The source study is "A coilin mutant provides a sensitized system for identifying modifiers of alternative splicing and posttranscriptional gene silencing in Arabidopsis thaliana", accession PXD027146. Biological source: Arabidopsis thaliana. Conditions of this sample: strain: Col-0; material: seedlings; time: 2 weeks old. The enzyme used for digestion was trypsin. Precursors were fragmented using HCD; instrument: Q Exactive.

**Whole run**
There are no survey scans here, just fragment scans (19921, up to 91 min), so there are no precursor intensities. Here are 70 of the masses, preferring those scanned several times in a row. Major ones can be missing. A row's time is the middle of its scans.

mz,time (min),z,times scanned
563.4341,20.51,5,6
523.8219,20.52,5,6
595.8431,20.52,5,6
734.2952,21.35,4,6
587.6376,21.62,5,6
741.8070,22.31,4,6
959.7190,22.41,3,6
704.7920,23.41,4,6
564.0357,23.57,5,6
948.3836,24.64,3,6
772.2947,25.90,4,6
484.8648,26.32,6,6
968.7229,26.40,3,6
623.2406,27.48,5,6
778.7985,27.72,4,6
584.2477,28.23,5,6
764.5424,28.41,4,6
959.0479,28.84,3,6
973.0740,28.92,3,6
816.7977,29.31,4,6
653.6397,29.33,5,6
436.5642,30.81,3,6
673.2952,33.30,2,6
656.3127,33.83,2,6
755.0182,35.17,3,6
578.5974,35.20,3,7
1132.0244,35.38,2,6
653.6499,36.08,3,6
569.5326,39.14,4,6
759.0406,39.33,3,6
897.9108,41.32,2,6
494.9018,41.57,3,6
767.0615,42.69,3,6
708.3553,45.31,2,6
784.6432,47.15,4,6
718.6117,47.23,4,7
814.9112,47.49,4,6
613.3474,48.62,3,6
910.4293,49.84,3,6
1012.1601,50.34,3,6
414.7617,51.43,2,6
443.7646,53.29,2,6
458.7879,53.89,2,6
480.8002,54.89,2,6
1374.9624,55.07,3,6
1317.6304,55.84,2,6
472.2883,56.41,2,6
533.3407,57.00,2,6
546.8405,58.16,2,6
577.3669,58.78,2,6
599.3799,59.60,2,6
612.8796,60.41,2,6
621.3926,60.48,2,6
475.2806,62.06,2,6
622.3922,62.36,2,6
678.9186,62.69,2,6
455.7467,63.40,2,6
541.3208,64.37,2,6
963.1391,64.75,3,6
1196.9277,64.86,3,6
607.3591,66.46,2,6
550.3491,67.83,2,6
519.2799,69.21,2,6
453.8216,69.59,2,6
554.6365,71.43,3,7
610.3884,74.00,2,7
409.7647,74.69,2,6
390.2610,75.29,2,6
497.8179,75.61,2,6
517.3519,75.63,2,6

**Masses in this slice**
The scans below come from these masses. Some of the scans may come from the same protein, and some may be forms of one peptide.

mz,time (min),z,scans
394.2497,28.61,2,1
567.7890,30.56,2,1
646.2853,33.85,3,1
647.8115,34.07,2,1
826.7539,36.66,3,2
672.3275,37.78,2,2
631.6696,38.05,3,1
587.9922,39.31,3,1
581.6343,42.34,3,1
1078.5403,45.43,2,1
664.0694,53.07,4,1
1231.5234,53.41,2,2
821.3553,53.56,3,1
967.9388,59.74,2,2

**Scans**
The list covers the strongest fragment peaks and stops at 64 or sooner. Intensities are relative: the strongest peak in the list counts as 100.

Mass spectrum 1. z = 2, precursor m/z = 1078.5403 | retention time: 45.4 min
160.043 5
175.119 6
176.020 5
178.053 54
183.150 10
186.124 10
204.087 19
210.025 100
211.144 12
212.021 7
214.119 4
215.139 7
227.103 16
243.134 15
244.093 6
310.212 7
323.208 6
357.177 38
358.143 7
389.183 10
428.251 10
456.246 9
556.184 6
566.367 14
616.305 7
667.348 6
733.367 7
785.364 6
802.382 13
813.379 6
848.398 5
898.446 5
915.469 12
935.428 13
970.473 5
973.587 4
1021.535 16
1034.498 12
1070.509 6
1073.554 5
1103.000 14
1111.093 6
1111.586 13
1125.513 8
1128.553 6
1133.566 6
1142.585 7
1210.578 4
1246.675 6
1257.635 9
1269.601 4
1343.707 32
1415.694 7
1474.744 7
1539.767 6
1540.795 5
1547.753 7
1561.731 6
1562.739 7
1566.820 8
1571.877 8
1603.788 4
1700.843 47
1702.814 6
Putative peptide: IENVPEMPLVVSDSAEAVEK [99%]
Ion assignments:
- 215.139: a2
- 243.134: b2
- 310.212: PLV internal
- 357.177: b3
- 358.143: PEM internal
- 428.251: y4-H2O
- 456.246: b4
- 667.348: PEMPLV internal
- 733.367: y7
- 813.379: b7
- 848.398: y8
- 935.428: y9
- 1034.498: y10
- 1133.566: y11
- 1343.707: y13
- 1474.744: y14
- 1603.788: y15
- 1700.843: y16

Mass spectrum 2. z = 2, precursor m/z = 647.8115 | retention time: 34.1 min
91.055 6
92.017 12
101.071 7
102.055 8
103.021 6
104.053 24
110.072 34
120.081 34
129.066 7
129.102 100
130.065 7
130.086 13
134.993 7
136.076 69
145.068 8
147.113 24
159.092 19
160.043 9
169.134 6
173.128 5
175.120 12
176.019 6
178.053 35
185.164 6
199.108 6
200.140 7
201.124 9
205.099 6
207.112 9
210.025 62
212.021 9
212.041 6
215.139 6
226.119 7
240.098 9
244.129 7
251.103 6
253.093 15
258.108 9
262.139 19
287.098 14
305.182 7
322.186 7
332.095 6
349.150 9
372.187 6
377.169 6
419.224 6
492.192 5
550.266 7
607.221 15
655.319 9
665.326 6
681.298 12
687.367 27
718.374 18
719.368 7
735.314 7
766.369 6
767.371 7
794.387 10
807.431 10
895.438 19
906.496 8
Putative peptide: GDNITLMMNTGK [99%]
Ion assignments:
- 104.053: imm M
- 129.102: y1-H2O
- 130.086: y1-NH3
- 147.113: y1
- 287.098: b3
- 305.182: y3
- 419.224: y4
- 550.266: y5
- 681.298: y6
- 794.387: y7
- 895.438: y8

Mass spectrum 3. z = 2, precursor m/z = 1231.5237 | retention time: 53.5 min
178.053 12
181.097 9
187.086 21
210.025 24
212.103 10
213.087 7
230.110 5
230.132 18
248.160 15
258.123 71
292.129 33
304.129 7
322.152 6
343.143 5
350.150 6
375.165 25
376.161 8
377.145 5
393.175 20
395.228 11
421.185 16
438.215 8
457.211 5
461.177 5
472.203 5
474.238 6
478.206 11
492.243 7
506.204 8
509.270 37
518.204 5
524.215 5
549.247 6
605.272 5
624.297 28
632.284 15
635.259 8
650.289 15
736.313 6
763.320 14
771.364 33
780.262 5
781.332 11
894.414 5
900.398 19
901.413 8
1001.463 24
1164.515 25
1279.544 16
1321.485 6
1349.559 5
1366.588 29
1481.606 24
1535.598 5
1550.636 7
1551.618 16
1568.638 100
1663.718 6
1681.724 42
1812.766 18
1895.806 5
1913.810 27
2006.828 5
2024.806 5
Putative peptide: AWYQTMISDSDYTEFDNFTK [99%]
Ion assignments:
- 230.132: a2
- 248.160: y2
- 258.123: b2
- 292.129: YQ internal
- 322.152: WY-CO internal
- 350.150: WY internal
- 375.165: YQT-H2O internal
- 377.145: FDN internal
- 393.175: YQT internal
- 395.228: y3
- 421.185: b3
- 474.238: QTMI internal
- 478.206: WYQ internal
- 492.243: y4-NH3
- 509.270: y4
- 524.215: YQTM internal
- 549.247: b4
- 624.297: y5
- 632.284: b5-H2O
- 650.289: b5
- 763.320: b6-H2O
- 771.364: y6
- 781.332: b6
- 894.414: b7
- 900.398: y7
- 1001.463: y8
- 1164.515: y9
- 1279.544: y10
- 1349.559: y11-NH3
- 1366.588: y11
- 1481.606: y12
- 1550.636: y13-H2O
- 1551.618: y13-NH3
- 1568.638: y13
- 1663.718: y14-H2O
- 1681.724: y14
- 1812.766: y15
- 1895.806: y16-H2O
- 1913.810: y16

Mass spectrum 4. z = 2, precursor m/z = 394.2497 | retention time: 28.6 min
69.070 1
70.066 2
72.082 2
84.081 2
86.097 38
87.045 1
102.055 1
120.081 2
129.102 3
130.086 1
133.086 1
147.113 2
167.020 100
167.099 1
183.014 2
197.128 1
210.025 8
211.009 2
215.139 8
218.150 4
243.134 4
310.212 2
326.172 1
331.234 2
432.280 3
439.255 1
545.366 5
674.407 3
Putative peptide: IEITLAK [99%]
Ion assignments:
- 84.081: imm K-NH3
- 86.097: imm L/I
- 102.055: imm E
- 129.102: y1-H2O
- 130.086: y1-NH3
- 147.113: y1
- 215.139: a2
- 218.150: y2
- 243.134: b2
- 331.234: y3
- 432.280: y4
- 439.255: b4-H2O
- 545.366: y5
- 674.407: y6

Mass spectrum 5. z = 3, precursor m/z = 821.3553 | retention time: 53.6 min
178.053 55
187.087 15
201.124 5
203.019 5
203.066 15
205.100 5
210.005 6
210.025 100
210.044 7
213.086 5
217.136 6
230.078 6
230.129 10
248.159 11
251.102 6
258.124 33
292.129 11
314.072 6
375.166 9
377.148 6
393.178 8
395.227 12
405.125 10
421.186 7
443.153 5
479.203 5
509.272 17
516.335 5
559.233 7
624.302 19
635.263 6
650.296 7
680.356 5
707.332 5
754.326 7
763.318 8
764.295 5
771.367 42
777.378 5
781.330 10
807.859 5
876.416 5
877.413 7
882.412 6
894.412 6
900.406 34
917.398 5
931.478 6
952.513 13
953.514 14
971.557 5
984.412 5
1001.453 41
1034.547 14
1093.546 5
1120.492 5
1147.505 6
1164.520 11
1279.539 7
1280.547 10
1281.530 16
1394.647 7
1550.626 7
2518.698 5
Same neutral mass as scan 3, at another charge and at about the same time. Recurring here: that scan's y3, y4, y5, y6, y7, y8, y9 and y10.
Putative peptide: AWYQTMISDSDYTEFDNFTK [99%]
Ion assignments:
- 201.124: IS internal
- 203.066: SD internal
- 230.078: DN internal
- 230.129: a2
- 248.159: y2
- 258.124: b2
- 292.129: YQ internal
- 375.166: YQT-H2O internal
- 393.178: YQT internal
- 395.227: y3
- 405.125: SDSD internal
- 421.186: b3
- 509.272: y4
- 624.302: y5
- 650.296: b5
- 763.318: b6-H2O
- 764.295: b6-NH3
- 771.367: y6
- 781.330: b6
- 876.416: b7-H2O
- 894.412: b7
- 900.406: y7
- 1001.453: y8
- 1147.505: y9-NH3
- 1164.520: y9
- 1279.539: y10
- 1280.547: y10 M+1
- 1550.626: y13-H2O

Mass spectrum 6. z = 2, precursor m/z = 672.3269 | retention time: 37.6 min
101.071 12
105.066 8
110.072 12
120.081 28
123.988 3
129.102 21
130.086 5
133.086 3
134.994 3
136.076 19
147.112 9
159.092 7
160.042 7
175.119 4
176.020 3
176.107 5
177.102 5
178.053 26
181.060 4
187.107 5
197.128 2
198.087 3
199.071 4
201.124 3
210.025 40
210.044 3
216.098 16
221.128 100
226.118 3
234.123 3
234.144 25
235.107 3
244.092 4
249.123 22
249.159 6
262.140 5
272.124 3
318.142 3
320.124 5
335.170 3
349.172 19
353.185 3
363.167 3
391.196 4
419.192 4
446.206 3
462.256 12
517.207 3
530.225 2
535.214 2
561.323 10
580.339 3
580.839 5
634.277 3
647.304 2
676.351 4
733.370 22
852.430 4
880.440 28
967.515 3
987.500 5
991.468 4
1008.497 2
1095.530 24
Putative peptide: TFSQFGDVIDSK [99%]
Ion assignments:
- 101.071: imm Q
- 120.081: imm F
- 129.102: y1-H2O
- 130.086: y1-NH3
- 147.112: y1
- 198.087: SQ-H2O internal
- 216.098: SQ internal
- 221.128: a2
- 234.144: y2
- 235.107: FS internal
- 249.123: b2
- 272.124: GDV internal
- 318.142: b3-H2O
- 320.124: FGD internal
- 349.172: y3
- 363.167: FSQ internal
- 419.192: FGDV internal
- 446.206: b4-H2O
- 462.256: y4
- 561.323: y5
- 676.351: y6
- 733.370: y7
- 880.440: y8
- 991.468: y9-NH3
- 1008.497: y9
- 1095.530: y10

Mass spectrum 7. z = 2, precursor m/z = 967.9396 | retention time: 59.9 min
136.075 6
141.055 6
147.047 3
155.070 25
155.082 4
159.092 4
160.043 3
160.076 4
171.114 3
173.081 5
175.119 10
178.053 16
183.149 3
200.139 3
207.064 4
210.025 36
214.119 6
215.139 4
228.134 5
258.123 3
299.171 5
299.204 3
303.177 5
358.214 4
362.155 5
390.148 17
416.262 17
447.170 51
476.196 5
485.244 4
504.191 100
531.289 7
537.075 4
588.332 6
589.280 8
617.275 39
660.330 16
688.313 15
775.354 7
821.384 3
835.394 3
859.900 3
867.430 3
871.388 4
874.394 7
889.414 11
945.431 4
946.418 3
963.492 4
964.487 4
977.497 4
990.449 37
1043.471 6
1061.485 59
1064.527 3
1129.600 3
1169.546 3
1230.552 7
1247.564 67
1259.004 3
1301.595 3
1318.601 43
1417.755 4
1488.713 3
Putative peptide: C(+39.99)FVGGLAWATNDEDLQR [70%]
Ion assignments:
- 159.092: imm W
- 171.114: GL internal
- 175.119: y1
- 214.119: VGG internal
- 228.134: GGL internal
- 258.123: AW internal
- 299.171: GGLA internal
- 303.177: y2
- 362.155: a3
- 390.148: b3
- 416.262: y3
- 447.170: b4
- 476.196: a5
- 504.191: b5
- 531.289: y4
- 589.280: a6
- 617.275: b6
- 660.330: y5
- 688.313: b7
- 775.354: y6
- 871.388: y7-H2O
- 874.394: b8
- 945.431: b9
- 990.449: y8
- 1043.471: y9-H2O
- 1061.485: y9
- 1247.564: y10
- 1318.601: y11
- 1488.713: y13

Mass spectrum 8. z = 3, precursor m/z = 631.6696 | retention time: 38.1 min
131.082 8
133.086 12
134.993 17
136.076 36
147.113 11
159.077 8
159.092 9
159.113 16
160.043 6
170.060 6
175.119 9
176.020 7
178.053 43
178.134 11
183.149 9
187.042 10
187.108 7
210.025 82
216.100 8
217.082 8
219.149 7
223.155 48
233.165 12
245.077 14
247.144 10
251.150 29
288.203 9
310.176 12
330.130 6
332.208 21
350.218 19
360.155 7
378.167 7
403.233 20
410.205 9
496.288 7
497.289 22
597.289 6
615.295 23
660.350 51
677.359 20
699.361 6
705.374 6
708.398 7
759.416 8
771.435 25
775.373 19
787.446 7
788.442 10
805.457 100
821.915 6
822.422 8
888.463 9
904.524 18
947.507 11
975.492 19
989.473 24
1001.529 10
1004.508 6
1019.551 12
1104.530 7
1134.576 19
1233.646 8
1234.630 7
Putative peptide: HIVFYVDDVPIREYK [99%]
Ion assignments:
- 136.076: imm Y
- 147.113: y1
- 219.149: VF-CO internal
- 223.155: a2
- 247.144: VF internal
- 251.150: b2
- 310.176: y2
- 330.130: VDD internal
- 332.208: b3-H2O
- 350.218: b3
- 378.167: YVD internal
- 403.233: y6++
- 410.205: VFY internal
- 496.288: PIRE internal
- 497.289: b4
- 660.350: b5
- 708.398: y5
- 759.416: b6
- 787.446: y6-H2O
- 805.457: y6
- 904.524: y7
- 989.473: b8
- 1019.551: y8
- 1134.576: y9
- 1233.646: y10

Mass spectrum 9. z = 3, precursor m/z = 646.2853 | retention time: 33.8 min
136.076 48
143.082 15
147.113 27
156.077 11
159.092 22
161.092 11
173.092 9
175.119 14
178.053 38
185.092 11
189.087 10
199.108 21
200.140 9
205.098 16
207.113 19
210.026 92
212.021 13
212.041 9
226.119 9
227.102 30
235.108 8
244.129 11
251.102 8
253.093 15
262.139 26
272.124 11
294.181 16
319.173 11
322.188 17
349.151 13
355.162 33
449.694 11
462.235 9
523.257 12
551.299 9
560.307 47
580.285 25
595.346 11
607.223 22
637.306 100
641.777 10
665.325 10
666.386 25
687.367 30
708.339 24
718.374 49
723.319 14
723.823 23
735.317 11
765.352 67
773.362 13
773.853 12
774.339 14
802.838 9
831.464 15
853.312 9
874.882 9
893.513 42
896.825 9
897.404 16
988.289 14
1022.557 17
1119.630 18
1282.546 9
Putative peptide: STTTTYYDHSNDAWFK [90%]
Ion assignments:
- 136.076: imm Y
- 147.113: y1
- 159.092: imm W
- 161.092: a2
- 189.087: b2
- 262.139: a3
- 272.124: b3-H2O
- 294.181: y2
- 551.299: y4
- 641.777: y10++
- 874.882: y14++
- 1282.546: y10
Looks chimeric with: ATPEQVAAYTLK [z=2] - b2 173.092, y5 595.346, y6 666.386, y8 893.513, y9 1022.557

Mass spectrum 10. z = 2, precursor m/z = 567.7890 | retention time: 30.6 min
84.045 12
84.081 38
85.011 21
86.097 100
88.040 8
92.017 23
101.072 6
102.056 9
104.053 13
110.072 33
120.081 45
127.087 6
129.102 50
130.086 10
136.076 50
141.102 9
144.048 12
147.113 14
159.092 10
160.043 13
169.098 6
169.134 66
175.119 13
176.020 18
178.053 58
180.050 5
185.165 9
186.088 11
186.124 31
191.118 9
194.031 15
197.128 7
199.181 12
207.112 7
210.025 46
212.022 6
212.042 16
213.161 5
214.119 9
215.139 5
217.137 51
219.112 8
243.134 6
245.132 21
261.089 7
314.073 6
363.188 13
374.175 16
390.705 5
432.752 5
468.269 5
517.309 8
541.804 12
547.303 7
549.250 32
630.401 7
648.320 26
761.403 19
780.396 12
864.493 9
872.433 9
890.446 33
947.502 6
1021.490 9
Putative peptide: LMELVGESEK [99%]
Ion assignments:
- 84.045: imm E-H2O
- 84.081: imm K-NH3
- 86.097: imm L/I
- 102.056: imm E
- 104.053: imm M
- 129.102: y1-H2O
- 130.086: y1-NH3
- 147.113: y1
- 217.137: a2
- 245.132: b2
- 363.188: y3
- 374.175: b3
- 549.250: y5
- 648.320: y6
- 761.403: y7
- 872.433: y8-H2O
- 890.446: y8
- 1021.490: y9

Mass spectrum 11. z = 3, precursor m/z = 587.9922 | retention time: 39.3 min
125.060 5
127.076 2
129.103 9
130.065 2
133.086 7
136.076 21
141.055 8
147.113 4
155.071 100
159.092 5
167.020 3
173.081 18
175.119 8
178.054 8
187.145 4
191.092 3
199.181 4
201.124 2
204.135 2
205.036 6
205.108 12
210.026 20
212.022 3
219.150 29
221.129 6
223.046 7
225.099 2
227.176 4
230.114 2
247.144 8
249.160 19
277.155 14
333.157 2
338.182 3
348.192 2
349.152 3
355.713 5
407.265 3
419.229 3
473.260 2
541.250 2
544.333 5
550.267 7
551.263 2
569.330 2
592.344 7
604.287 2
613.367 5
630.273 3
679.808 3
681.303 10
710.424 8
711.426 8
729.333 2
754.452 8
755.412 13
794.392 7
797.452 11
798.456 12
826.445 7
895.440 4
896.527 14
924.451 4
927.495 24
Compared with scan 2, the neutral mass is about 467.35 Da heavier. Shared peaks include scan 2's y1, y4, y5, y6, y7 and y8. Shifted by that mass: scan 2's b3 to 754.452 (b7 here).
Putative peptide: ILLKGDNITLMMNTGK [90%]
Ion assignments:
- 129.103: y1-H2O
- 147.113: y1
- 199.181: a2
- 204.135: y2
- 227.176: b2
- 419.229: y4
- 550.267: y5
- 681.303: y6
- 754.452: b7
- 794.392: y7
- 895.440: y8

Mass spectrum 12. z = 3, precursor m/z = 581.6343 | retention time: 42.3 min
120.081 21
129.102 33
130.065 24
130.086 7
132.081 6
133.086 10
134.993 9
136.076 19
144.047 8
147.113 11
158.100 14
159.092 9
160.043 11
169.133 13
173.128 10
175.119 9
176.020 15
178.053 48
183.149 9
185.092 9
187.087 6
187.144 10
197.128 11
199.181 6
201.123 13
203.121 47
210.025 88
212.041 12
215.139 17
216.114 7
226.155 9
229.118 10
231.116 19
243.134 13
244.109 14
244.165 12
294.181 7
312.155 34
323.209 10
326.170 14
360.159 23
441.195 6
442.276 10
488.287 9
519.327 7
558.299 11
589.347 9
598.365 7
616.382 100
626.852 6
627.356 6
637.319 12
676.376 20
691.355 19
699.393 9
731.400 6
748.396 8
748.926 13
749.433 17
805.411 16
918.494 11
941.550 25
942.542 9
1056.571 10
Putative peptide: MVEMPVDPLDPPKFK [99%]
Ion assignments:
- 120.081: imm F
- 129.102: y1-H2O
- 130.086: y1-NH3
- 147.113: y1
- 203.121: a2
- 231.116: b2
- 294.181: y2
- 312.155: PVD internal
- 323.209: PPK internal
- 326.170: DPL internal
- 360.159: b3
- 441.195: DPLD internal
- 519.327: y4
- 616.382: y5
- 626.852: y11++
- 627.356: y11++ M+1
- 637.319: PVDPLD internal
- 731.400: y6
- 941.550: y8
- 1056.571: y9

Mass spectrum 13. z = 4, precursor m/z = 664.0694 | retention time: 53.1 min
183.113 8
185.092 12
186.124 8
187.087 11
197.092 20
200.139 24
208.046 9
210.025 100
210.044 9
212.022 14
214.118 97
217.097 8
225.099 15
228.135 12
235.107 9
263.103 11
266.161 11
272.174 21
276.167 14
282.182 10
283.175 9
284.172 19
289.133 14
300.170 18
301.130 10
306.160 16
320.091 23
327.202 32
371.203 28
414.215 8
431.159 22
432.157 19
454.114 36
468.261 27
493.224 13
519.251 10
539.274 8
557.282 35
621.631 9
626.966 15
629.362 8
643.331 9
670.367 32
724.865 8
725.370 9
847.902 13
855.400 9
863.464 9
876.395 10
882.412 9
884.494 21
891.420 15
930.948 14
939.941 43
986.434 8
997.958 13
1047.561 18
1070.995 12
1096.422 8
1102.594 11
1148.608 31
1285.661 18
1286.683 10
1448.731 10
Putative peptide: VNLWFDPSMDYHTYTILWSHK [99%]
Ion assignments:
- 185.092: PS internal
- 186.124: a2
- 197.092: b2-NH3
- 200.139: NL-CO internal
- 214.118: b2
- 225.099: SH internal
- 228.135: NL internal
- 235.107: FD-CO internal
- 263.103: FD internal
- 266.161: y2-H2O
- 272.174: LW-CO internal
- 284.172: y2
- 300.170: LW internal
- 301.130: YH internal
- 327.202: b3
- 371.203: y3
- 414.215: NLW internal
- 431.159: DPSM internal
- 539.274: y4-H2O
- 557.282: y4
- 626.966: y15+++
- 643.331: y10++
- 670.367: y5
- 724.865: y11++
- 725.370: y11++ M+1
- 847.902: y13++
- 855.400: b7-NH3
- 882.412: y14-H2O++
- 884.494: y7
- 891.420: y14++
- 930.948: y15-H2O++
- 939.941: y15++
- 1047.561: y8
- 1070.995: y17++
- 1148.608: y9
- 1285.661: y10
- 1448.731: y11

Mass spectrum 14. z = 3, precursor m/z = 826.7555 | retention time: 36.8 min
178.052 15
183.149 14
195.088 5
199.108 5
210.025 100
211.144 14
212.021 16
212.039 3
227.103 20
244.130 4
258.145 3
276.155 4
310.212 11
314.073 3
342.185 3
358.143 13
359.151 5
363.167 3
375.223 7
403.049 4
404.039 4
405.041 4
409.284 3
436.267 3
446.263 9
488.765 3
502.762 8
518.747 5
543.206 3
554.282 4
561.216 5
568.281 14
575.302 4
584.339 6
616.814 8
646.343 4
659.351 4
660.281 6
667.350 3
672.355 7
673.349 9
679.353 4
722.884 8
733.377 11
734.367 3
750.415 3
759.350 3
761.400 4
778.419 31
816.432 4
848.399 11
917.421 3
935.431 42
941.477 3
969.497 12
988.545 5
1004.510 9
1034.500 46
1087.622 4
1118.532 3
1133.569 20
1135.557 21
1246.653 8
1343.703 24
Against scan 1, the neutral mass is about 322.18 Da heavier. Shared peaks include that scan's y7, y8, y9, y10, y11 and y13. Moved by the same mass: scan 1's b3 to 679.353 (b6 here), b4 to 778.419 (b7 here), b7 to 1135.557 (b10 here).
Putative peptide: GHKIENVPEMPLVVSDSAEAVEK [99%]
Ion assignments:
- 183.149: PL-CO internal
- 195.088: b2
- 199.108: PE-CO internal
- 211.144: PL internal
- 227.103: PE internal
- 258.145: y2-H2O
- 276.155: y2
- 310.212: PLV internal
- 342.185: MPL internal
- 358.143: PEM internal
- 375.223: y3
- 409.284: PLVV internal
- 436.267: b4
- 446.263: y4
- 502.762: b9++
- 568.281: b10++
- 575.302: y5
- 616.814: b11++
- 646.343: y6
- 667.350: PEMPLV internal
- 672.355: y13++
- 673.349: b12++
- 679.353: b6
- 722.884: b13++
- 733.377: y7
- 761.400: b7-NH3
- 778.419: b7
- 848.399: y8
- 917.421: y9-H2O
- 935.431: y9
- 1004.510: b9
- 1034.500: y10
- 1118.532: b10-NH3
- 1133.569: y11
- 1135.557: b10
- 1246.653: y12
- 1343.703: y13

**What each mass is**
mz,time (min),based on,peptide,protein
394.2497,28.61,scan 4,IEITLAK,IRP5
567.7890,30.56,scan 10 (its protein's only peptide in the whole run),LMELVGESEK,hypothetical protein (A0A384LIF9) (rests on one peptide)
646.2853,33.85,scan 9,STTTTYYDHSNDAWFK,SKIP
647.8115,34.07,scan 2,GDNITLMMNTGK,PCP
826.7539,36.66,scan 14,GHKIENVPEMPLVVSDSAEAVEK,RPL4D (or a close relative)
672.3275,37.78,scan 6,TFSQFGDVIDSK,RBG8
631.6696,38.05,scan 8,HIVFYVDDVPIREYK,XTH6
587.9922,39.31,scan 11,ILLKGDNITLMMNTGK,PCP
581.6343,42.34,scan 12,MVEMPVDPLDPPKFK,SKIP
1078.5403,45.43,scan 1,IENVPEMPLVVSDSAEAVEK,RPL4D (or a close relative)
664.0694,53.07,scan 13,VNLWFDPSMDYHTYTILWSHK,XTH6
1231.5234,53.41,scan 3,AWYQTMISDSDYTEFDNFTK,RPL4D
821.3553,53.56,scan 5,AWYQTMISDSDYTEFDNFTK,RPL4D
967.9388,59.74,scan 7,C(+39.99)FVGGLAWATNDEDLQR (uncertain),"RBG8, if the peptide is right"

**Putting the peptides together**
- Scans 1, 3, 5 and 14: 3 peptides of Large ribosomal subunit protein uL4y (RPL4D, P49691). These scans cover residues 147-169 and 382-401 of its 407 residues. 2 of the peptides could also come from a close relative.
- Scans 2 and 11: 2 peptides of Small nuclear ribonucleoprotein E (PCP, Q9ZV45). These scans cover residues 73-88 of its 88 residues.
- Scans 8 and 13: 2 peptides of Probable xyloglucan endotransglucosylase/hydrolase protein 6 (XTH6, Q8LF99). These scans cover residues 142-177 of its 292 residues.
- Scans 9 and 12: 2 peptides of SNW/SKI-interacting protein (SKIP, O80653). These scans cover residues 12-27 and 211-225 of its 613 residues.